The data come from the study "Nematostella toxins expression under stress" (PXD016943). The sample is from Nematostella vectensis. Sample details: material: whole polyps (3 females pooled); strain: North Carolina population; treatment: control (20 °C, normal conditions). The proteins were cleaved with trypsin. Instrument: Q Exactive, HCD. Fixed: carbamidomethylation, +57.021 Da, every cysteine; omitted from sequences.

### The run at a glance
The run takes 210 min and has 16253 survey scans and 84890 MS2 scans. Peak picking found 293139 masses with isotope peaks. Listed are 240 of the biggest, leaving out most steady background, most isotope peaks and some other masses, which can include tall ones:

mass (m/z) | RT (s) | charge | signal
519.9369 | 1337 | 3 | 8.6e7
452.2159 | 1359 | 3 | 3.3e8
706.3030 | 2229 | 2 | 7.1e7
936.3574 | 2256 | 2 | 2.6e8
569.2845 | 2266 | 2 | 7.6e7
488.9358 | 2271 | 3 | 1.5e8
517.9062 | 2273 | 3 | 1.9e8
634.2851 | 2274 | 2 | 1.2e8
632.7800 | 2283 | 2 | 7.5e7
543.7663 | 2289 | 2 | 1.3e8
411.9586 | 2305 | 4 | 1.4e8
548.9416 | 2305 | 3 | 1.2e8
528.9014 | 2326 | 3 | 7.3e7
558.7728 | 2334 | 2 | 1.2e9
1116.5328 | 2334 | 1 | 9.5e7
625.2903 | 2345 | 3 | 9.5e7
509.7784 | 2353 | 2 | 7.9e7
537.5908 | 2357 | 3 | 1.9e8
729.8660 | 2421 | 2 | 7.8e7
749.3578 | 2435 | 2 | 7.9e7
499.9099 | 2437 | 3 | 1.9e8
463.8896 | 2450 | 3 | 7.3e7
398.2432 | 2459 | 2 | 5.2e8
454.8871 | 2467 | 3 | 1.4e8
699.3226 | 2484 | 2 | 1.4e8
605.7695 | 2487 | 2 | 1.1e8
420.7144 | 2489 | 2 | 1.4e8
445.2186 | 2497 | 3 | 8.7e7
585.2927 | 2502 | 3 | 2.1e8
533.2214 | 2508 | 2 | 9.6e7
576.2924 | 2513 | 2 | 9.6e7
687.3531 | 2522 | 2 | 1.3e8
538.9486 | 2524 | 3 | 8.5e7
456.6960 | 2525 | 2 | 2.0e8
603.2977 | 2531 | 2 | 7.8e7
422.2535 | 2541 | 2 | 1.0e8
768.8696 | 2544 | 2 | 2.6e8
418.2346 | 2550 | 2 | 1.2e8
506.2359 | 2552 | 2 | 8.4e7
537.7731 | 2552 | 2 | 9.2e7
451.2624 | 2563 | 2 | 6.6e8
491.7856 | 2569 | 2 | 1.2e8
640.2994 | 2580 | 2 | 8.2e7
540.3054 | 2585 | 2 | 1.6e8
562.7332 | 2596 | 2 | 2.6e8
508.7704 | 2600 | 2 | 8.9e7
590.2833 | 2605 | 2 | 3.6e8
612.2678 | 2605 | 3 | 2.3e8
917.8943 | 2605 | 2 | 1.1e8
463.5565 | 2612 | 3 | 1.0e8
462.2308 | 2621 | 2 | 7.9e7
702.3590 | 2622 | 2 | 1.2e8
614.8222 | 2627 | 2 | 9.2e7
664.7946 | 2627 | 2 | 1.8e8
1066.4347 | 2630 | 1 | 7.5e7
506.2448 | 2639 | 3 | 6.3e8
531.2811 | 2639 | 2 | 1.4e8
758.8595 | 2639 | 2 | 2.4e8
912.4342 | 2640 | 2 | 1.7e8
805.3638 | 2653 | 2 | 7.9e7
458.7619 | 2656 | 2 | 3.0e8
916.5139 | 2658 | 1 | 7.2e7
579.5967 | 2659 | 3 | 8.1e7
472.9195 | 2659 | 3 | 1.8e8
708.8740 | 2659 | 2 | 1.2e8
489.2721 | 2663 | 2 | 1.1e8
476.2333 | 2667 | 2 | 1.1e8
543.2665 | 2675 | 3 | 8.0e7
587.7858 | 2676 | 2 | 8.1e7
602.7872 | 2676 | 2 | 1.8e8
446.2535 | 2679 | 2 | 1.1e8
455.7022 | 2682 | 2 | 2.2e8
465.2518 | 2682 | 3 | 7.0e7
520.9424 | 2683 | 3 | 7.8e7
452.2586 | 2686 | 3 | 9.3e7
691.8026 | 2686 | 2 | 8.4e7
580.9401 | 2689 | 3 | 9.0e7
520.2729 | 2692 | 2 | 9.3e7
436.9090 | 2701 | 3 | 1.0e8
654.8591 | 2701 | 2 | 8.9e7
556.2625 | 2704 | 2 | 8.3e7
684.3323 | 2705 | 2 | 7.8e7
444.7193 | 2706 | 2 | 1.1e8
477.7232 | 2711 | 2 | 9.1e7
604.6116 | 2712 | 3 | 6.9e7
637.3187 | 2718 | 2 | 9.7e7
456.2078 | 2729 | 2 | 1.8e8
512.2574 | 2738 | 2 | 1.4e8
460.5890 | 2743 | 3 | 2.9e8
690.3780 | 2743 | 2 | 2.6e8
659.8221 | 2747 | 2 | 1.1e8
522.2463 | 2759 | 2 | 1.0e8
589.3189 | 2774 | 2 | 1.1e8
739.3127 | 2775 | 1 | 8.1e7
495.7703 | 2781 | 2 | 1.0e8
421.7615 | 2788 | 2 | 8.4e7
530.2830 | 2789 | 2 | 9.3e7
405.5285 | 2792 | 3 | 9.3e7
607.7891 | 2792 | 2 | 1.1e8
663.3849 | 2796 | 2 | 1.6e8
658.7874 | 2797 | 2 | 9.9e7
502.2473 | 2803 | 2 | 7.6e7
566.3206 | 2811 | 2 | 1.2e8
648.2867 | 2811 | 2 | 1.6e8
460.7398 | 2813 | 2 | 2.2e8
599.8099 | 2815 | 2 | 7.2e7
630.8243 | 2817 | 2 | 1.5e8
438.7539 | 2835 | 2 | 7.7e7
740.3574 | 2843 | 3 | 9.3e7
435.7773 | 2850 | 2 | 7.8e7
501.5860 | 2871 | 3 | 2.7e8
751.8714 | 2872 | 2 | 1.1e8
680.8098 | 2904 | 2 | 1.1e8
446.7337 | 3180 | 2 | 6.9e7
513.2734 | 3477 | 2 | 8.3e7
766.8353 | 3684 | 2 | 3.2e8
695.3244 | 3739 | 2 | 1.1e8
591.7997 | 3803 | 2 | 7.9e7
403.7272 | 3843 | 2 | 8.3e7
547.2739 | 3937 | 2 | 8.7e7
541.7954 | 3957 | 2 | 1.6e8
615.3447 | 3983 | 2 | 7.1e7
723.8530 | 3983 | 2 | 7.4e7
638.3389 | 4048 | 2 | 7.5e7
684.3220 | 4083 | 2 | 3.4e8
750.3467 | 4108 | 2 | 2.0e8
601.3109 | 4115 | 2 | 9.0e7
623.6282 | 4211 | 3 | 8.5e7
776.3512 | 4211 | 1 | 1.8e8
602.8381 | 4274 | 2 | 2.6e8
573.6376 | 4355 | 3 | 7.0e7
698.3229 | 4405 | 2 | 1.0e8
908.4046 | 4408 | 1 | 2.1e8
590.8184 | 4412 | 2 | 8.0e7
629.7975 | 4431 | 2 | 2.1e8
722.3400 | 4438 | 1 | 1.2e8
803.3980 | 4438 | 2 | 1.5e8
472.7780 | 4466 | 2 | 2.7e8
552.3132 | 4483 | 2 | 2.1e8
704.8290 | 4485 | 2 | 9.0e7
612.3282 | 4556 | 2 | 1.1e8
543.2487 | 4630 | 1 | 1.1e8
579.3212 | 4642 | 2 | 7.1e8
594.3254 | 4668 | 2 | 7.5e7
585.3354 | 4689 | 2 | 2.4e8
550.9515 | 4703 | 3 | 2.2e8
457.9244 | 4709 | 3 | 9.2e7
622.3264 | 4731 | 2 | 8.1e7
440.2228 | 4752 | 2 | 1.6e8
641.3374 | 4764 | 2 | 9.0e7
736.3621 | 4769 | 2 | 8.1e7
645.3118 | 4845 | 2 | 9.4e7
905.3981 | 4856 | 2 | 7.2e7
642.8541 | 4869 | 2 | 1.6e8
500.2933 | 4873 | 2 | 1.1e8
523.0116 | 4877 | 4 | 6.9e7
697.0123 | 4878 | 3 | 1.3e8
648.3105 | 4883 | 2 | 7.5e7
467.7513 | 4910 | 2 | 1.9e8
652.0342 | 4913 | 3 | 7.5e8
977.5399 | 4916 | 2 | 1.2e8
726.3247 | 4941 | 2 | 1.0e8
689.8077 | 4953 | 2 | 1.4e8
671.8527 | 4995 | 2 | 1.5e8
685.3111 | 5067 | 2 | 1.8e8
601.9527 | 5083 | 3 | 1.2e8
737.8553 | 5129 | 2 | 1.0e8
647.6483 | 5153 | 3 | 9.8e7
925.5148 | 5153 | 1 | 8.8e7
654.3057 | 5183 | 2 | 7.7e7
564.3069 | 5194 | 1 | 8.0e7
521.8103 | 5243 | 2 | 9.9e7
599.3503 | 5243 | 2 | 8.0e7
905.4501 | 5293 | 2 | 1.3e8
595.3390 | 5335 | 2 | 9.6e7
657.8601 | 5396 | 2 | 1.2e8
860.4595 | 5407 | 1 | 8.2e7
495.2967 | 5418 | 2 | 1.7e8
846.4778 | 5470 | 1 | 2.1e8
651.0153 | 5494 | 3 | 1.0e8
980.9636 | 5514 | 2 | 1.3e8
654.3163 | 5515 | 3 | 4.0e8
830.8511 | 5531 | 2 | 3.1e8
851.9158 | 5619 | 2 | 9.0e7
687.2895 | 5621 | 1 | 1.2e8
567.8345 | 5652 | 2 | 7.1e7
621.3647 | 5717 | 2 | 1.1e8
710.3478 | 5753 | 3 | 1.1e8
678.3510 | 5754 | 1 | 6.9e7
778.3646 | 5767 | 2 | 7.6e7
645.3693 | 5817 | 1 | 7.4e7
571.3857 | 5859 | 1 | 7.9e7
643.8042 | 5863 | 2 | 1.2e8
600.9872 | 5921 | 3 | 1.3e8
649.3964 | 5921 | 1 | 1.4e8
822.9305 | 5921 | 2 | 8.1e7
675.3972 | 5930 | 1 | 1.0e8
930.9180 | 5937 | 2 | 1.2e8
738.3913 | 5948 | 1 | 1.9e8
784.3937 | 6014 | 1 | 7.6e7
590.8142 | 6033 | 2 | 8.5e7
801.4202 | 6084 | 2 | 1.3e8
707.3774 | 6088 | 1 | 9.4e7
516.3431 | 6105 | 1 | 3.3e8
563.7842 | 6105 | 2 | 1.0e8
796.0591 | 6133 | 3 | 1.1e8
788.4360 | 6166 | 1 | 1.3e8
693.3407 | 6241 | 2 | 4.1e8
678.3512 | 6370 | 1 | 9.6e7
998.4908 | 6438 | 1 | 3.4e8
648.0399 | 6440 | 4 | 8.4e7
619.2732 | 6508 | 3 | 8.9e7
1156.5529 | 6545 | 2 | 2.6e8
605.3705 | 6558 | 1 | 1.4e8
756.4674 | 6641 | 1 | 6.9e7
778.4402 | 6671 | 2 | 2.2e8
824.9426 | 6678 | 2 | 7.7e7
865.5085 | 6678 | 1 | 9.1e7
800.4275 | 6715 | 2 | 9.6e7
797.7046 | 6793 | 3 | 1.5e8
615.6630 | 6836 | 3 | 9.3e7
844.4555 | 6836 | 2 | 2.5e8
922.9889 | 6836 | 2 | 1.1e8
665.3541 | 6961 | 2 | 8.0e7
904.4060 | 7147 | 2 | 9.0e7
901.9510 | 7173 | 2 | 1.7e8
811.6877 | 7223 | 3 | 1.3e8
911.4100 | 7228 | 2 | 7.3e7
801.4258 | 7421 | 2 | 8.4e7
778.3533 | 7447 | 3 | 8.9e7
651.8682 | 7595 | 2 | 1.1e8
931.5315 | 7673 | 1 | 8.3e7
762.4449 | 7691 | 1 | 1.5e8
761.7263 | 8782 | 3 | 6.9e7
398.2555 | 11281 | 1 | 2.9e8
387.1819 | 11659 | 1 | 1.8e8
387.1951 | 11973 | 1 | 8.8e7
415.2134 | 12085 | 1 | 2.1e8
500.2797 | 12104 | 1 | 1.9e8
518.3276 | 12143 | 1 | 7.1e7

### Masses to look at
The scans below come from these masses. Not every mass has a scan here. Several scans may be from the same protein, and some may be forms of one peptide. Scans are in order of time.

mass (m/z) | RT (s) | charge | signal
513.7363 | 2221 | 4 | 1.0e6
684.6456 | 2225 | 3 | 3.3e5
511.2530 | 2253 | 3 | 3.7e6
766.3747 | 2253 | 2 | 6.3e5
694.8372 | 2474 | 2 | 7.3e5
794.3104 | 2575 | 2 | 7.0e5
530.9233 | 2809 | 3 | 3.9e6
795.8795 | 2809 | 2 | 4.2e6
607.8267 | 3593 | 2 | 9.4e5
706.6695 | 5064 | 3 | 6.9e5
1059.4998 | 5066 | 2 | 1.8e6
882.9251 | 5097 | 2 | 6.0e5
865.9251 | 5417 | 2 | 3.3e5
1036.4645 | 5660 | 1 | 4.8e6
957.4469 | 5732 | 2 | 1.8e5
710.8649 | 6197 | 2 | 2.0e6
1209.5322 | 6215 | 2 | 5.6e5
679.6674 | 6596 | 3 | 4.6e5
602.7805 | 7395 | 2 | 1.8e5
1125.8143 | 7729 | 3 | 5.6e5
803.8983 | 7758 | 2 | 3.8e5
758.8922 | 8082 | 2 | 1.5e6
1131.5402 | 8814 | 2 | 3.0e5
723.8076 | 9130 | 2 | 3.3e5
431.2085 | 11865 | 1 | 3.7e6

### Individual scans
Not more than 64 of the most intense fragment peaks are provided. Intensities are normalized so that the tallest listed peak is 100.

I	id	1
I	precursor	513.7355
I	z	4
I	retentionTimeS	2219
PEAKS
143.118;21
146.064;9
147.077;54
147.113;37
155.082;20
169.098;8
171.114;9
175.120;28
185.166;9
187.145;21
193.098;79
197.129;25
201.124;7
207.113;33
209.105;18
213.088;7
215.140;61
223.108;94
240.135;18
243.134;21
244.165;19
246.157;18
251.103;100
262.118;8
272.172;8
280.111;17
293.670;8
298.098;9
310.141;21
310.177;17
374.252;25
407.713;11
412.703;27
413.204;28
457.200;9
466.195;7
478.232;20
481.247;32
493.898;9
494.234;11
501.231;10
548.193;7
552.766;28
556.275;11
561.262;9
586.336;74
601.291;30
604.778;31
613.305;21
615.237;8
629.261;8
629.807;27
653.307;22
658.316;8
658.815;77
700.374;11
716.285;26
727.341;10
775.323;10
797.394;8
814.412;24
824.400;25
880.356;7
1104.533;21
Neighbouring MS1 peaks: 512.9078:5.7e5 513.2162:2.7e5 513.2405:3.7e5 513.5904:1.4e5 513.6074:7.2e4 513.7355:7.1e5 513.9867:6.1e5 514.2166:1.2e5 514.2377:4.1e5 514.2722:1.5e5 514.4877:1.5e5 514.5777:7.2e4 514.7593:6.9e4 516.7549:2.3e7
Possible identities:
#1 LEKDDENSCFNNPDKAR	99%
Source protein: Nematocyst expressed protein 3 (v1g238654, A7RJ12)
Assignments: y1 175.120, y2 246.157, y3 374.252, y5 586.336, y5++ 293.670, y6 700.374, y7 814.412, y7++ 407.713, y8++ 481.247, y9++ 561.262, y10++ 604.778, b2 243.134, b5 601.291, y7-NH3 797.394, y13-NH3++ 775.323, b8-H2O++ 457.200, a2 215.140

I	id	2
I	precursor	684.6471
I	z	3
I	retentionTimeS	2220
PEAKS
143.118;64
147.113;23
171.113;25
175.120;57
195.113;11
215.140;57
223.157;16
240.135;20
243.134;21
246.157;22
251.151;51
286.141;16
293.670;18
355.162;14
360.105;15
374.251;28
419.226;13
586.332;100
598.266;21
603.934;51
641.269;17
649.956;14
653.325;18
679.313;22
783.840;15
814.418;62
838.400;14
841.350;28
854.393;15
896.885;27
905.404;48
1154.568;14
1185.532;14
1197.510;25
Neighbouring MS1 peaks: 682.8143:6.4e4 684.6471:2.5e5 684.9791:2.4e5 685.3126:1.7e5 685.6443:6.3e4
Same neutral mass as scan 1, at another charge and at about the same time. The peaks in common include scan 1's b2, y1, y2, y3, y5, y5++ and y7.
Possible identities:
#1 LEKDDENSCFNNPDKAR	99%
Source protein: Nematocyst expressed protein 3 (v1g238654, A7RJ12)
Assignments: y1 175.120, y2 246.157, y3 374.251, y5 586.332, y5++ 293.670, y7 814.418, y13++ 783.840, y14++ 841.350, y15++ 905.404, y15+++ 603.934, b2 243.134, y15-NH3++ 896.885, a2 215.140, internal-DDE 360.105

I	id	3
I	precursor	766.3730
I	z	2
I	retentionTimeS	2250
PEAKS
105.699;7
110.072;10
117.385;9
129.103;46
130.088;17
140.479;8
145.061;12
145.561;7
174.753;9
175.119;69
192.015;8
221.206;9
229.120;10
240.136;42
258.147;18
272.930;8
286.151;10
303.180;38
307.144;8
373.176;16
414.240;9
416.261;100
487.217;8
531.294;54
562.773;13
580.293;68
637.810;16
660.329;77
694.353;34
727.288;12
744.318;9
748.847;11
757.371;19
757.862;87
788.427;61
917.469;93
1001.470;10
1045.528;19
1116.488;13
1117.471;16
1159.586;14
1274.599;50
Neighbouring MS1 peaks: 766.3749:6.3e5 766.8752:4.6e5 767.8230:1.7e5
Possible identities:
#1 GSLDNQEKEDIQR	99%
Source protein: J domain-containing protein (NEMVEDRAFT_v1g182231, A7RUW4)
Assignments: y1 175.119, y2 303.180, y3 416.261, y4 531.294, y5 660.329, y6 788.427, y7 917.469, y8 1045.528, y9 1159.586, y9++ 580.293, y10 1274.599, y10++ 637.810, y11++ 694.353, b2 145.061, b3 258.147, b4 373.176, b5 487.217, b7 744.318, b9 1001.470, b10 1116.488, y2-NH3 286.151, b3-H2O 240.136, b7-NH3 727.288, precursor-H2O++ 757.371, precursor-NH3++ 757.862, internal-LD 229.120

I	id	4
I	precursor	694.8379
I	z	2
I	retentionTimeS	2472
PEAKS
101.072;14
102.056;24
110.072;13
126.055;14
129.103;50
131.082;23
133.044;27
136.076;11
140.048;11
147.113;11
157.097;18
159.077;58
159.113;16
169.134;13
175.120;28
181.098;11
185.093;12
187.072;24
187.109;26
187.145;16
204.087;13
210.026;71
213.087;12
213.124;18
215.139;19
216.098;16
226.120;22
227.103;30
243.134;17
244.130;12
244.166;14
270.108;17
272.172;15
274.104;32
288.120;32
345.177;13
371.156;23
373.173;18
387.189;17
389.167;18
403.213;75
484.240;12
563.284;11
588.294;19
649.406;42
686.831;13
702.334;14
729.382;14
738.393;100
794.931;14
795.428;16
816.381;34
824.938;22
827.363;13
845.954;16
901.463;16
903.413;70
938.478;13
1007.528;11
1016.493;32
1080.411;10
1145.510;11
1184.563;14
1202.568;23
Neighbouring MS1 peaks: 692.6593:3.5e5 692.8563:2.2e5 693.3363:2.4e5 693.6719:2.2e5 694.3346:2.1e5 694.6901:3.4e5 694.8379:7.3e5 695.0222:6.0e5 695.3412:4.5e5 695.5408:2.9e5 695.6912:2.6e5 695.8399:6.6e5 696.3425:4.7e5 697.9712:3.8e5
Possible identities:
#1 VSGELSNNGQPMR	99%
Source protein: NTF2 domain-containing protein (NEMVEDRAFT_v1g38704, A7RFQ7)
Assignments: y1 175.120, y3 403.213, y5 588.294, y6 702.334, y7 816.381, y8 903.413, y9 1016.493, y11 1202.568, b2 187.109, b3 244.130, b4 373.173, b3-H2O 226.120, a2 159.113, a4 345.177, internal-SGE 274.104, internal-SGEL 387.189, imm Q 101.072, imm E 102.056

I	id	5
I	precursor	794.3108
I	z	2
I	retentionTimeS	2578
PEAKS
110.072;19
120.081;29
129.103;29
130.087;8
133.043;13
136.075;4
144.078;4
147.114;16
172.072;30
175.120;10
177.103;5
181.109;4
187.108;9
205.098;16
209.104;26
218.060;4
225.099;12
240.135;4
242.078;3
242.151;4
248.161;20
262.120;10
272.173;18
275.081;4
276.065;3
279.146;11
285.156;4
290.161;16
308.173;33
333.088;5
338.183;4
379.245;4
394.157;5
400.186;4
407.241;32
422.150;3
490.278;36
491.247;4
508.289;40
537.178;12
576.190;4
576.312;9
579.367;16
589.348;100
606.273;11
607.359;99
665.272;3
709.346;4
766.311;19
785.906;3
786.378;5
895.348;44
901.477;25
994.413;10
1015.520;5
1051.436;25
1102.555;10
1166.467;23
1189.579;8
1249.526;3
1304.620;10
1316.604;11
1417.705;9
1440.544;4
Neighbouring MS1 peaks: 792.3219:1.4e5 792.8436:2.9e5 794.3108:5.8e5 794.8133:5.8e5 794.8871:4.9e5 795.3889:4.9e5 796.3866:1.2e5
Possible identities:
#1 FGGCDGVECDNETK	99%
Source protein: Alanine--tRNA ligase (NEMVEDRAFT_v1g189992, A7SHU9)
Assignments: y1 147.114, y2 248.161, y4 491.247, y5 606.273, y6 766.311, y7 895.348, y8 994.413, y9 1051.436, y10 1166.467, y13 1440.544, b2 205.098, b3 262.120, b4 422.150, b5 537.178, y1-H2O 129.103, y1-NH3 130.087, b6-H2O 576.190, a2 177.103, a4 394.157, internal-GGC 275.081, internal-GCD 333.088, imm F 120.081, imm C(cam) 133.043

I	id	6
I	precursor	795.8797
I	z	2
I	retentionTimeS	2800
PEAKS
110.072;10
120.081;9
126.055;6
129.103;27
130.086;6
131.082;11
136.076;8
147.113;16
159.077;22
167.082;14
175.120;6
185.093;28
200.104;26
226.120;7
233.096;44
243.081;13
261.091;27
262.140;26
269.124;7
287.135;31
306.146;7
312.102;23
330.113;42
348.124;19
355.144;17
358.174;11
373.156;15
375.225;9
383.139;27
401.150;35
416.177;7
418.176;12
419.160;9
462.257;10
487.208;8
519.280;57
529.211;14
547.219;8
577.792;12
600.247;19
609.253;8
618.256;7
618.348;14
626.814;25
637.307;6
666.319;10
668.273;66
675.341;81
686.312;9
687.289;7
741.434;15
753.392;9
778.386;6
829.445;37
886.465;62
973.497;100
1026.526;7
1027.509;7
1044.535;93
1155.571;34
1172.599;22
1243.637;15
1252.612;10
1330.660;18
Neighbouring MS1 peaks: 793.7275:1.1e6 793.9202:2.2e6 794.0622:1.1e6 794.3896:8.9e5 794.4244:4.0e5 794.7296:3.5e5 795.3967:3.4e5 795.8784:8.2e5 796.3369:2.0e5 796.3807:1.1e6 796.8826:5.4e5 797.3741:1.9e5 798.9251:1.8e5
Possible identities:
#1 EMSAQASGPNVGSIDK	99%
Source protein: Alanine--tRNA ligase (NEMVEDRAFT_v1g189992, A7SHU9)
Assignments: y1 147.113, y2 262.140, y3 375.225, y4 462.257, y5 519.280, y6 618.348, y8 829.445, y9 886.465, y10 973.497, y11 1044.535, y12 1172.599, y13 1243.637, y14 1330.660, b2 261.091, b3 348.124, b4 419.160, b5 547.219, b6 618.256, y1-H2O 129.103, y1-NH3 130.086, y11-H2O 1026.526, y11-NH3 1027.509, y12-NH3 1155.571, y12-H2O++ 577.792, b2-H2O 243.081, b3-H2O 330.113, b4-H2O 401.150, b5-H2O 529.211, b6-H2O 600.247, a2 233.096, internal-SA-CO 131.082, internal-SA 159.077, internal-AQ 200.104, internal-GPN 269.124, internal-SAQ 287.135, internal-SAQA 358.174, internal-MSAQ 418.176

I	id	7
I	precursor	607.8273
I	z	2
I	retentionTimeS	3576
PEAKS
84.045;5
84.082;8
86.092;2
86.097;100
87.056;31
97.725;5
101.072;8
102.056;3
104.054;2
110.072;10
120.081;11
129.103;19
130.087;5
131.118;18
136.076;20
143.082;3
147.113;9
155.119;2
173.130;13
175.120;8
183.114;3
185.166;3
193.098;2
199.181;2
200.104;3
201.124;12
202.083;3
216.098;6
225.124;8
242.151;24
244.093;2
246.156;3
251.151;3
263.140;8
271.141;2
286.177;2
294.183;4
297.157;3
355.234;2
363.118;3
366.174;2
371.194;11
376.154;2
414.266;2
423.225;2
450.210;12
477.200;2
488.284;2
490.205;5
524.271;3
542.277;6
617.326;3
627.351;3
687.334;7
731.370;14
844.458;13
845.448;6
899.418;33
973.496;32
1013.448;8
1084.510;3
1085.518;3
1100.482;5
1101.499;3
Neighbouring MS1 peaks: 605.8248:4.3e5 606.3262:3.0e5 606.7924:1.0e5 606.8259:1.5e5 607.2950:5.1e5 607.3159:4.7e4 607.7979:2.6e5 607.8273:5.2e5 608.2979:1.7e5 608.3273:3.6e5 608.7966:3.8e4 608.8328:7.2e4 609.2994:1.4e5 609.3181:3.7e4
Possible identities:
#1 LQELNEEIAR	99%
Source protein: Uncharacterized protein (NEMVEDRAFT_v1g238833, A7RJX6)
Assignments: y1 175.120, y2 246.156, y4 488.284, y5 617.326, y6 731.370, y7 844.458, y8 973.496, b2 242.151, b3 371.194, y9-H2O++ 542.277, b2-NH3 225.124, internal-NE-CO 216.098, internal-NE 244.093, imm E-H2O 84.045, imm L/I 86.097, imm N 87.056, imm Q 101.072, imm E 102.056

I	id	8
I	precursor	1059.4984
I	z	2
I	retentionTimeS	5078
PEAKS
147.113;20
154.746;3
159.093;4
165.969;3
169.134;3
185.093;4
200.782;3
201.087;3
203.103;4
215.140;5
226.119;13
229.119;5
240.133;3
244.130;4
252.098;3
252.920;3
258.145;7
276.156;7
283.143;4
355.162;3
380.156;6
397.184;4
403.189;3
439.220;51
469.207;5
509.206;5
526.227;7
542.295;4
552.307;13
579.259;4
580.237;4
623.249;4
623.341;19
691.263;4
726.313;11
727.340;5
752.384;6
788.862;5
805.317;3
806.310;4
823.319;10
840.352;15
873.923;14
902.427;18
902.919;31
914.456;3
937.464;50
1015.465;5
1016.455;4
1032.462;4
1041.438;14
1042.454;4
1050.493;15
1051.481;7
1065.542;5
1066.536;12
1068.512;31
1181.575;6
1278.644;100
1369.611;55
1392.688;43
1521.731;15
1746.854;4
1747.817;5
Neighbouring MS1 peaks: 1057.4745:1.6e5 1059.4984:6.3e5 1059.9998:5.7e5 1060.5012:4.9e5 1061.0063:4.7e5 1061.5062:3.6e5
Possible identities:
#1 AENGPQENPIMGQEAIYEK	99%
Source protein: NTF2 domain-containing protein (NEMVEDRAFT_v1g38704, A7RFQ7)
Assignments: y1 147.113, y2 276.156, y3 439.220, y4 552.307, y5 623.341, y6 752.384, y8 937.464, y9 1068.512, y10 1181.575, y11 1278.644, y12 1392.688, y13 1521.731, y15 1746.854, y15++ 873.923, y16++ 902.427, b2 201.087, b5 469.207, b7 726.313, b8 840.352, b10 1050.493, y2-H2O 258.145, y9-NH3 1051.481, y18-NH3++ 1015.465, b6-H2O 579.259, b6-NH3 580.237, b8-NH3 823.319, internal-PQ 226.119, internal-GPQ 283.143, internal-PQE 355.162, internal-NGPQ 397.184

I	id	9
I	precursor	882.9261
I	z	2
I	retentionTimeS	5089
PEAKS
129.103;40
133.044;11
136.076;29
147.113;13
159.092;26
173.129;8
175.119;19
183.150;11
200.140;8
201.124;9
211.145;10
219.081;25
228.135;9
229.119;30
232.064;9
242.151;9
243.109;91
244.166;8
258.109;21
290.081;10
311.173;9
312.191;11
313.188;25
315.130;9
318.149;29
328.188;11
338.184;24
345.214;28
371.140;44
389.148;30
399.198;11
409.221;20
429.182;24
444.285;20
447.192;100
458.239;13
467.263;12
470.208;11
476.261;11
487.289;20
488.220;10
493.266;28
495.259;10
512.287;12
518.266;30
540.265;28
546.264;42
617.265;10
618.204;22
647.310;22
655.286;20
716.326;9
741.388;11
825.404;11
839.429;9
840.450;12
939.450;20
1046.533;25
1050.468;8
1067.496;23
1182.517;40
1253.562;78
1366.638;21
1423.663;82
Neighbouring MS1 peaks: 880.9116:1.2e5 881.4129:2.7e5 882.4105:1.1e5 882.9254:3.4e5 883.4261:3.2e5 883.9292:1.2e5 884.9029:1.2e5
Possible identities:
#1 GGQVGLADQNGIDMAYR	99%
Source protein: Alanine--tRNA ligase (NEMVEDRAFT_v1g189992, A7SHU9)
Assignments: y1 175.119, y2 338.184, y3 409.221, y4 540.265, y5 655.286, y7 825.404, y8 939.450, y9 1067.496, y10 1182.517, y11 1253.562, y12 1366.638, y13 1423.663, b3 243.109, b5 399.198, b6 512.287, y9-NH3 1050.468, b6-NH3 495.259, internal-GLA 242.151, internal-ADQ 315.130, imm Y 136.076

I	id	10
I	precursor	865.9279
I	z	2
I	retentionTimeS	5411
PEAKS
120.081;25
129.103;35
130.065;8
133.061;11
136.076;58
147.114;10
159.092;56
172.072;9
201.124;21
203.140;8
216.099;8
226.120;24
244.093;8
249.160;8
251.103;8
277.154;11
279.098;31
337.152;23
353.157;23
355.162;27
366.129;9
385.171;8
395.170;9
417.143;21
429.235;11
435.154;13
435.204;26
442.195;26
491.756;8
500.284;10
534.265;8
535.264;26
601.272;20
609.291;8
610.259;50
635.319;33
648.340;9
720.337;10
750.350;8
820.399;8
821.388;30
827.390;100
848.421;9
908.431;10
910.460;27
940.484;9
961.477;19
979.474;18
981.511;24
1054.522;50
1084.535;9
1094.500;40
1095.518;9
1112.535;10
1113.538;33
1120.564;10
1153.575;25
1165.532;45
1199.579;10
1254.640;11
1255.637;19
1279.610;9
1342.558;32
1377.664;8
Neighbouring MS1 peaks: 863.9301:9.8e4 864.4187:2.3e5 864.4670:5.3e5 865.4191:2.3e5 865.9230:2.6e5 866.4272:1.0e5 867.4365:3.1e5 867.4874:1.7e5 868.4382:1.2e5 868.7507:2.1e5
Possible identities:
#1 ASGNFTVNIPDDEPVR	90%
Source protein: Uncharacterized protein (NEMVEDRAFT_v1g233356, A7SLS8)
Assignments: y4 500.284, y7 827.390, y8 940.484, y9 1054.522, y11 1254.640, b3 216.099, imm F 120.081
Looks chimeric with: YDSSLADACISLCQK (2+, m/z 865.89): y1 147.114, b2 279.098, b3 366.129, y3 435.204, y5 635.319, y7 908.431, y8 979.474, y9 1094.500, y10 1165.532

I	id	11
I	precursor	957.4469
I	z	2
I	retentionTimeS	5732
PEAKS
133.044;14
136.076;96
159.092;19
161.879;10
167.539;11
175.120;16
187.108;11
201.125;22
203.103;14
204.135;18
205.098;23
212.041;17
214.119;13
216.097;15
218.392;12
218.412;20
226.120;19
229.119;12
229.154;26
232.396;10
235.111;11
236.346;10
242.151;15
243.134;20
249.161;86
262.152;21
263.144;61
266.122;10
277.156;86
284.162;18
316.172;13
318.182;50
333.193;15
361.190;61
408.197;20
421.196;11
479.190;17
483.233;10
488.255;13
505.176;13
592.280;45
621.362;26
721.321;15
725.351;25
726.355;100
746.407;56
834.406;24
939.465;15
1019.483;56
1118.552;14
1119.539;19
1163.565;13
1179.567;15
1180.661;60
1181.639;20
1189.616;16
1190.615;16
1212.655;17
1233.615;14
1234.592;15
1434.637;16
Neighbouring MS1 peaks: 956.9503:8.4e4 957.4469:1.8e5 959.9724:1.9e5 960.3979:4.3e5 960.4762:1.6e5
Possible identities:
#1 YIMASNDVGQLELCDGK isolated at M+1	95%
Source protein: Constitutive coactivator of PPAR-gamma-like protein 1 homolog (NEMVEDRAFT_v1g240506, A7RT77)
Assignments: y2 204.135, y4 479.190, y5 592.280, y6 721.321, y7 834.406, y9 1019.483, y10 1118.552, b2 277.156, b3 408.197, y2-NH3 187.108, a2 249.161, internal-IMA 316.172, imm C(cam) 133.044, imm Y 136.076

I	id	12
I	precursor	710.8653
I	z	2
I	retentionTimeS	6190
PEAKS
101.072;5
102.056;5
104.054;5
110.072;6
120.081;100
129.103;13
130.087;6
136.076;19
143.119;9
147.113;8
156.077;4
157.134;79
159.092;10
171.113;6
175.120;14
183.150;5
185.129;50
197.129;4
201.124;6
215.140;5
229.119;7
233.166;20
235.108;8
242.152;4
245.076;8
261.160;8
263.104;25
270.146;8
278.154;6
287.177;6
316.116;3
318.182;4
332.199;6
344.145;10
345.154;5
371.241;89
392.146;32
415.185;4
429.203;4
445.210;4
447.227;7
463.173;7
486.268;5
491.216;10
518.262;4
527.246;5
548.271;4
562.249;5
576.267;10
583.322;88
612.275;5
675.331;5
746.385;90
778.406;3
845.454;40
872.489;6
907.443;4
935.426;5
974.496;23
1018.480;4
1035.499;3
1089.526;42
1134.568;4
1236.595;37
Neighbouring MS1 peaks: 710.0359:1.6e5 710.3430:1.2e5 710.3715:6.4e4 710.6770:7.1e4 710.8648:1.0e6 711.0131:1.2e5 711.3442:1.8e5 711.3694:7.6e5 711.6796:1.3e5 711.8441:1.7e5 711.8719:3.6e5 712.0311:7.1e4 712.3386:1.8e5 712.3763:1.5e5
Possible identities:
#1 AIFDEVYPDPVR	99%
Source protein: Alanine--tRNA ligase (NEMVEDRAFT_v1g189992, A7SHU9)
Assignments: y1 175.120, y3 371.241, y4 486.268, y5 583.322, y6 746.385, y7 845.454, y8 974.496, y9 1089.526, y10 1236.595, b2 185.129, b3 332.199, b4 447.227, b5 576.267, b6 675.331, a2 157.134, a5 548.271, internal-PV 197.129, internal-EV-CO 201.124, internal-EV 229.119, internal-IF-CO 233.166, internal-FD-CO 235.108, internal-DE 245.076, internal-IF 261.160, internal-FD 263.104, internal-DEV 344.145, internal-FDE 392.146, internal-FDEV 491.216, imm E 102.056, imm F 120.081, imm Y 136.076

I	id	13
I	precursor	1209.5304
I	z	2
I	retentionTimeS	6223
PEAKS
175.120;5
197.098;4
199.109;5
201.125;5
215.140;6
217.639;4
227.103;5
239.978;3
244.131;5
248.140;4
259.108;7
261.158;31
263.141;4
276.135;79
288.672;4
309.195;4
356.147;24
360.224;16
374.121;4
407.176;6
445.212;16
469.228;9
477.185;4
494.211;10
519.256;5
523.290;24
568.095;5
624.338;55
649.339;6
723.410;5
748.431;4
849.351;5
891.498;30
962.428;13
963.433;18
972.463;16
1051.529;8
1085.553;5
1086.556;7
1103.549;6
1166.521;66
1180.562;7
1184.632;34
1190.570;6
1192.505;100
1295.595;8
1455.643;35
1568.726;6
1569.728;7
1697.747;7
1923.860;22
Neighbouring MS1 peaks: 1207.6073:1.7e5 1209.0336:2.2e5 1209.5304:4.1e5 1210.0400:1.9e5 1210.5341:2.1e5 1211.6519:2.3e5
Possible identities:
#1 FQMSPEEICDECPAVTYVNK isolated at M+1	99%
Source protein: J domain-containing protein (NEMVEDRAFT_v1g182231, A7RUW4)
Assignments: y2 261.158, y3 360.224, y4 523.290, y5 624.338, y6 723.410, y8 891.498, y9 1051.529, y10 1180.562, y11 1295.595, y12 1455.643, y13 1568.726, y14 1697.747, y16 1923.860, b2 276.135, b3 407.176, b4 494.211, b7 849.351, b8 962.428, y2-NH3 244.131, b2-NH3 259.108, b4-NH3 477.185, a2 248.140, internal-PE-CO 199.109, internal-VT 201.125, internal-PE 227.103, internal-YV 263.141, internal-PEE 356.147, internal-PEEI 469.228, b8 13C 963.433, y13 13C 1569.728

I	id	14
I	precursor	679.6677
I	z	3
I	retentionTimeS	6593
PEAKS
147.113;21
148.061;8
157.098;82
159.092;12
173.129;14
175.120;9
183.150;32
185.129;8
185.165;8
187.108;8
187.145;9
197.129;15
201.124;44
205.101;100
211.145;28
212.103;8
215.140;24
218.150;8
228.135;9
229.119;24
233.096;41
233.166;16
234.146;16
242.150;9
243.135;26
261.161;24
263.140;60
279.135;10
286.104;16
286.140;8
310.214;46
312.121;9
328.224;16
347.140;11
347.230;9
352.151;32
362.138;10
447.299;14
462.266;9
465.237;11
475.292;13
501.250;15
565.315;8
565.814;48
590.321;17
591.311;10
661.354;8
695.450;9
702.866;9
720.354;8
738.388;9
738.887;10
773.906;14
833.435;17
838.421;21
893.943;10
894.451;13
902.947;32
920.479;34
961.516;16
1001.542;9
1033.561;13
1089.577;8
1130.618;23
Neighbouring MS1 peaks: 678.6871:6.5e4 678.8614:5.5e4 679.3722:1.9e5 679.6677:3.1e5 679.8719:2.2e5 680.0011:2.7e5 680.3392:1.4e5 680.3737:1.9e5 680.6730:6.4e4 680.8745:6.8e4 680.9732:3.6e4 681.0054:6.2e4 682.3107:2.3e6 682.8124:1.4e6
Possible identities:
#1 TMEEAATDVQKLEEDLSK	99%
Source protein: Constitutive coactivator of PPAR-gamma-like protein 1 homolog (NEMVEDRAFT_v1g240506, A7RT77)
Assignments: y1 147.113, y2 234.146, y3 347.230, y6 720.354, y7 833.435, y8 961.516, y9 1089.577, y12++ 702.866, y13++ 738.388, y14++ 773.906, y15++ 838.421, y16++ 902.947, b2 233.096, b3 362.138, y16-H2O++ 893.943, a2 205.101, y13++ 13C 738.887, y16-H2O++ 13C 894.451

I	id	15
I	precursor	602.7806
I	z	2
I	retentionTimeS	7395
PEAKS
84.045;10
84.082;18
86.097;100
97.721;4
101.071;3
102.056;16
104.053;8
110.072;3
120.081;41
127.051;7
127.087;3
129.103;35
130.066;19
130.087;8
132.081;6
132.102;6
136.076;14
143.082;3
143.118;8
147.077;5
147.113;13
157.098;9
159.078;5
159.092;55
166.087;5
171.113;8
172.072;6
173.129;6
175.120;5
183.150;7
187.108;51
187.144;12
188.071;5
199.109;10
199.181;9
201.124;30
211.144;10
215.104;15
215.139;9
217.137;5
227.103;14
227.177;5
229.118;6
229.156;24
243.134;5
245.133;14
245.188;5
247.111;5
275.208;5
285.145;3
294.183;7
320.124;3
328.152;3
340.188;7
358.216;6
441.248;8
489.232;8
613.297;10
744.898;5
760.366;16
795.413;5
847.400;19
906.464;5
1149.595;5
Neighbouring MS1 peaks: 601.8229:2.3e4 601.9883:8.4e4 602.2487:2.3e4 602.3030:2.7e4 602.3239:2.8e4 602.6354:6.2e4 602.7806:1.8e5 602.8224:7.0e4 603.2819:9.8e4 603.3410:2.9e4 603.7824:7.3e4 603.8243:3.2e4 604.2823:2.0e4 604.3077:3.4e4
Possible identities:
#1 GNWSFGDFFK	95%
Source protein: Alanine--tRNA ligase (NEMVEDRAFT_v1g189992, A7SHU9)
Assignments: y1 147.113, y2 294.183, y3 441.248, y5 613.297, y6 760.366, y7 847.400, b2 172.072, y1-H2O 129.103, y1-NH3 130.087, internal-FGD 320.124, imm K-NH3 84.082, imm F 120.081, imm W 159.092

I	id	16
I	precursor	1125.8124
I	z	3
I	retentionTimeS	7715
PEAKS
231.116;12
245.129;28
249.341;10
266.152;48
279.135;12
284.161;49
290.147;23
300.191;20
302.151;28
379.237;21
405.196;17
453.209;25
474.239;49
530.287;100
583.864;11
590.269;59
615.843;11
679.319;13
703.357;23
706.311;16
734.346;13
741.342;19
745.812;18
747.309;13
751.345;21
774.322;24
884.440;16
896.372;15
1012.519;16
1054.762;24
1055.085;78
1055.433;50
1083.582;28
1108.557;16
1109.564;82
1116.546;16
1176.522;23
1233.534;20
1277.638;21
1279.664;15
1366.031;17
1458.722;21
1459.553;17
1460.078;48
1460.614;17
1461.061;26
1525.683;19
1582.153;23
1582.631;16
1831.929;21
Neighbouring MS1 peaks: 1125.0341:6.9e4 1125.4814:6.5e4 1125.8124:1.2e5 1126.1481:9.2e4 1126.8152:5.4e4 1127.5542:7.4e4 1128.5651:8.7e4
Possible identities:
#1 VLPFGMSDN[Deamidated]FWEMGDTGPCGPCSEIHYDR	65%
#2 VLPFGMSDNFWEMGDTGPCGPCSEIHYDR isolated at M+1	25%
Deamidation and a 13C precursor both add about 1 Da.
Source protein: Alanine--tRNA ligase (NEMVEDRAFT_v1g189992, A7SHU9)
Assignments (top candidate): y2 290.147, y3 453.209, y4 590.269, y5 703.357, y9 1176.522, y10 1233.534, y12++ 745.812, y13++ 774.322, y23++ 1366.031, y25++ 1460.078, y27+++ 1055.085, internal-PFG 302.151

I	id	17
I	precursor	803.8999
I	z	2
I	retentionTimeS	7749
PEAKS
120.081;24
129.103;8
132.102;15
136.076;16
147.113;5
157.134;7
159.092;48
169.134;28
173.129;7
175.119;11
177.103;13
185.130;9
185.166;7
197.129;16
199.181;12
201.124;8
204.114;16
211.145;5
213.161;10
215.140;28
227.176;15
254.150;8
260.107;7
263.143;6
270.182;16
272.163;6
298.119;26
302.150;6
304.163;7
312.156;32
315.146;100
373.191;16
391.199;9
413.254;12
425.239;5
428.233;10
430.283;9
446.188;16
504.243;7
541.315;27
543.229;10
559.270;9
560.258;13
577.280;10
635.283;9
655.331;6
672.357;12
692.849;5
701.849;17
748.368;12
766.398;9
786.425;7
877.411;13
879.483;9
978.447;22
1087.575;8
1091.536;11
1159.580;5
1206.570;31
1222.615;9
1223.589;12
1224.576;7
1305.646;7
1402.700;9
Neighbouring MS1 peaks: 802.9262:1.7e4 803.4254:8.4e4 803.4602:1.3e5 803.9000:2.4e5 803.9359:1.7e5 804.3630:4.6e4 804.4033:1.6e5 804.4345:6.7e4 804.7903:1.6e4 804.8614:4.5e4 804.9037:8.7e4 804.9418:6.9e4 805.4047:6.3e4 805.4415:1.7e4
Possible identities:
#1 GFPVDLTELMAEER	99%
Source protein: Alanine--tRNA ligase (NEMVEDRAFT_v1g189992, A7SHU9)
Assignments: y1 175.119, y2 304.163, y4 504.243, y5 635.283, y6 748.368, y7 877.411, y9 1091.536, y10 1206.570, y11 1305.646, y12 1402.700, y12++ 701.849, b3 302.150, y12-H2O++ 692.849, a2 177.103, internal-PVD 312.156, internal-PVDL 425.239, internal-PVDLTE 655.331, imm F 120.081

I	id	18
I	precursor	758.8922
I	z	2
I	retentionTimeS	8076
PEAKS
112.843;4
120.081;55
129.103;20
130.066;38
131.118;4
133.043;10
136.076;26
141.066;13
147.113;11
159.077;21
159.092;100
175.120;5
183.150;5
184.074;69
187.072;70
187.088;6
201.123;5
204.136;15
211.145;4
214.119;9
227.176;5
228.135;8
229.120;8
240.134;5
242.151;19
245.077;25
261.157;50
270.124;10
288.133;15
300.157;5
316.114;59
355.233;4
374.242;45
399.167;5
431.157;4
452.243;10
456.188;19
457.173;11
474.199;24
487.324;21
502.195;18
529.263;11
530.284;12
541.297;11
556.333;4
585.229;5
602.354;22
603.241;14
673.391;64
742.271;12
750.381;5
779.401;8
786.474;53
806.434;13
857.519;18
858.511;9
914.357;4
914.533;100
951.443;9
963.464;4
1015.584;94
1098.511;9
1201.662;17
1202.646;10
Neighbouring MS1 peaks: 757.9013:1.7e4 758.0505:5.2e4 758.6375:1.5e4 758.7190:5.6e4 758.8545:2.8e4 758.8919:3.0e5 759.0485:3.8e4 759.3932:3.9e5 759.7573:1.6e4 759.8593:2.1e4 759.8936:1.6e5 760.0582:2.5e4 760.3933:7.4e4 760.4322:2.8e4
Possible identities:
#1 ADEWTGAIADILGGK	99%
Source protein: Alanine--tRNA ligase (NEMVEDRAFT_v1g189992, A7SHU9)
Assignments: y1 147.113, y2 204.136, y3 261.157, y4 374.242, y5 487.324, y6 602.354, y7 673.391, y8 786.474, y9 857.519, y10 914.533, y11 1015.584, y12 1201.662, b2 187.072, b3 316.114, b4 502.195, b5 603.241, y1-H2O 129.103, b5-H2O 585.229, a2 159.077, a4 474.199, precursor-NH3++ 750.381, internal-DI-CO 201.123, internal-IL 227.176, internal-LGG 228.135, internal-DI 229.120, internal-GAI 242.151, internal-DE 245.077, internal-WT-H2O 270.124, internal-WT 288.133, internal-IAD 300.157, internal-DEW 431.157, imm W 159.092

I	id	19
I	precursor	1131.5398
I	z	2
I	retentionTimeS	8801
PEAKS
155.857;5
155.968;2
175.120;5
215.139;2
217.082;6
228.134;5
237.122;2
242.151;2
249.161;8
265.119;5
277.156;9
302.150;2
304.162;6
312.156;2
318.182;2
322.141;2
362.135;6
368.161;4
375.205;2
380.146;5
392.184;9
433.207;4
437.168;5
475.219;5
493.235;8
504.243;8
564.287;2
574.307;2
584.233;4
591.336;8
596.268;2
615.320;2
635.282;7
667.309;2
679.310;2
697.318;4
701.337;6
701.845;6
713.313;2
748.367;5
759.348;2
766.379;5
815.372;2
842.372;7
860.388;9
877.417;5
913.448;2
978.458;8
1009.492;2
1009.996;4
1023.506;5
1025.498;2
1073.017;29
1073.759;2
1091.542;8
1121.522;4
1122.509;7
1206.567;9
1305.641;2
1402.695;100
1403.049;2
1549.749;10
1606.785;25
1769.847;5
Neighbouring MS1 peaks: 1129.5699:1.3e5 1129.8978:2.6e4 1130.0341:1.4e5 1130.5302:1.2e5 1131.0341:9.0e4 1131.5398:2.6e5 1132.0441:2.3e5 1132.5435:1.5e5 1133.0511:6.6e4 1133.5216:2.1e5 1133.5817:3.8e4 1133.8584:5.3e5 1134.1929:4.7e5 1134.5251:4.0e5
Against scan 17, the neutral mass is about 655.28 Da heavier. Recurring here: that scan's y5, y6, y7, y9, y10, y11, y12 and y12++.
Possible identities:
#1 LYDTYGFPVDLTELMAEER	99%
Source protein: Alanine--tRNA ligase (NEMVEDRAFT_v1g189992, A7SHU9)
Assignments: y1 175.120, y2 304.162, y3 433.207, y4 504.243, y5 635.282, y6 748.367, y7 877.417, y8 978.458, y9 1091.542, y10 1206.567, y11 1305.641, y12 1402.695, y12++ 701.845, y13 1549.749, y14 1606.785, y15 1769.847, b2 277.156, b3 392.184, b4 493.235, b6 713.313, b7 860.388, y13-H2O++ 766.379, b4-H2O 475.219, b7-H2O 842.372, a2 249.161, internal-LT 215.139, internal-DT 217.082, internal-TY-CO 237.122, internal-TY 265.119, internal-GFP 302.150, internal-PVD 312.156, internal-TYG 322.141, internal-YDT-H2O 362.135, internal-YGF 368.161, internal-YDT 380.146, internal-DTYG 437.168

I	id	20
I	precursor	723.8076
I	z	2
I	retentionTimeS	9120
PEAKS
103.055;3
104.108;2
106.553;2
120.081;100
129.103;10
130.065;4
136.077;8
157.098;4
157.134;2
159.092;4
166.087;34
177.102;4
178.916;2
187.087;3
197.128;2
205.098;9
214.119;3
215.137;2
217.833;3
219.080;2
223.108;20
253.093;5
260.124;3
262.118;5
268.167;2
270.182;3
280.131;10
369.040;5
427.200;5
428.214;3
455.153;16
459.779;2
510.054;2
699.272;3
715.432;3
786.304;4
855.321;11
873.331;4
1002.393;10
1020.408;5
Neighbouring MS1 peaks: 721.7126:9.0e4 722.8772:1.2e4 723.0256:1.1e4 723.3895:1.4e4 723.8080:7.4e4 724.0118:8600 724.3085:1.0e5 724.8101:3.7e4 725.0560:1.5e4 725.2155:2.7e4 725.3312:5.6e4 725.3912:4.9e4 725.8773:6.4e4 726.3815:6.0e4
Possible identities:
#1 DHSDPFSSFFGGF	99%
Source protein: J domain-containing protein (NEMVEDRAFT_v1g182231, A7RUW4)
Assignments: y1 166.087, y2 223.108, y3 280.131, y4 427.200, b2 253.093, b4 455.153, b6 699.272, b7 786.304, b8 873.331, b9 1020.408, y2-H2O 205.098, y3-H2O 262.118, b8-H2O 855.321, b9-H2O 1002.393, imm F 120.081

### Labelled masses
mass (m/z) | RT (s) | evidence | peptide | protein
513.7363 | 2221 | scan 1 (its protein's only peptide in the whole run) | LEKDDENSCFNNPDKAR | v1g238654 (rests on one peptide)
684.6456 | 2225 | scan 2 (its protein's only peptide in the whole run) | LEKDDENSCFNNPDKAR | v1g238654 (rests on one peptide)
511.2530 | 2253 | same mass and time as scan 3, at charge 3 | GSLDNQEKEDIQR | J domain-containing protein (A7RUW4)
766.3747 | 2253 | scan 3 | GSLDNQEKEDIQR | J domain-containing protein (A7RUW4)
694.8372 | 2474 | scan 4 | VSGELSNNGQPMR | NTF2 domain-containing protein (A7RFQ7)
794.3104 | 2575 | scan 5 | FGGCDGVECDNETK | Alanine--tRNA ligase (A7SHU9)
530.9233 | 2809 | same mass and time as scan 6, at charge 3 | EMSAQASGPNVGSIDK | Alanine--tRNA ligase (A7SHU9)
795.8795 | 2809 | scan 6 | EMSAQASGPNVGSIDK | Alanine--tRNA ligase (A7SHU9)
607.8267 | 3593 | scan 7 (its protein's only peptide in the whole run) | LQELNEEIAR | Uncharacterized protein (A7RJX6) (rests on one peptide)
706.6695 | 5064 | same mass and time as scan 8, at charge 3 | AENGPQENPIMGQEAIYEK | NTF2 domain-containing protein (A7RFQ7)
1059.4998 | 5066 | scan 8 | AENGPQENPIMGQEAIYEK | NTF2 domain-containing protein (A7RFQ7)
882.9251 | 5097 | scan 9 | GGQVGLADQNGIDMAYR | Alanine--tRNA ligase (A7SHU9)
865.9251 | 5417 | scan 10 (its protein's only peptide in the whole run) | ASGNFTVNIPDDEPVR | Uncharacterized protein (A7SLS8) (rests on one peptide)
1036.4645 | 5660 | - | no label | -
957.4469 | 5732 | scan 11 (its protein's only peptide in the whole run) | YIMASNDVGQLELCDGK isolated at M+1 | Constitutive coactivator of PPAR-gamma-like protein 1 homolog (A7RT77) (rests on one peptide)
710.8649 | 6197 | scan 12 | AIFDEVYPDPVR | Alanine--tRNA ligase (A7SHU9)
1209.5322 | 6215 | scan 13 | FQMSPEEICDECPAVTYVNK isolated at M+1 | J domain-containing protein (A7RUW4)
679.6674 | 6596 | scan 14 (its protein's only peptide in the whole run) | TMEEAATDVQKLEEDLSK | Constitutive coactivator of PPAR-gamma-like protein 1 homolog (A7RT77) (rests on one peptide)
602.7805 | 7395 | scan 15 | GNWSFGDFFK | Alanine--tRNA ligase (A7SHU9)
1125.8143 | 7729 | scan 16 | VLPFGMSDN[Deamidated]FWEMGDTGPCGPCSEIHYDR (uncertain) | Alanine--tRNA ligase (A7SHU9)
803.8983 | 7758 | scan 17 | GFPVDLTELMAEER | Alanine--tRNA ligase (A7SHU9)
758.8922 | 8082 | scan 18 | ADEWTGAIADILGGK | Alanine--tRNA ligase (A7SHU9)
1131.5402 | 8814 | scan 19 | LYDTYGFPVDLTELMAEER | Alanine--tRNA ligase (A7SHU9)
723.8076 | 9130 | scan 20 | DHSDPFSSFFGGF | J domain-containing protein (A7RUW4)
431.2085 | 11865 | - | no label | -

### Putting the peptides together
- Scans 3, 13 and 20: 3 peptides of J domain-containing protein (NEMVEDRAFT_v1g182231, A7RUW4). These scans cover residues 101-113, 186-205 and 330-342 of its 356 residues.
- Scans 4 and 8: 2 peptides of NTF2 domain-containing protein (NEMVEDRAFT_v1g38704, A7RFQ7). These scans cover residues 45-63 and 93-105 of its 136 residues.
- Scans 5, 6, 9, 12, 15, 16, 17, 18 and 19: 9 peptides of Alanine--tRNA ligase (NEMVEDRAFT_v1g189992, A7SHU9). These scans cover residues 103-112, 139-152, 165-193, 279-295, 412-430, 680-691, 912-926 and 931-946 of its 961 residues.
- Scans 11 and 14: 2 peptides of Constitutive coactivator of PPAR-gamma-like protein 1 homolog (NEMVEDRAFT_v1g240506, A7RT77). These scans cover residues 402-419 and 763-779 of its 1089 residues.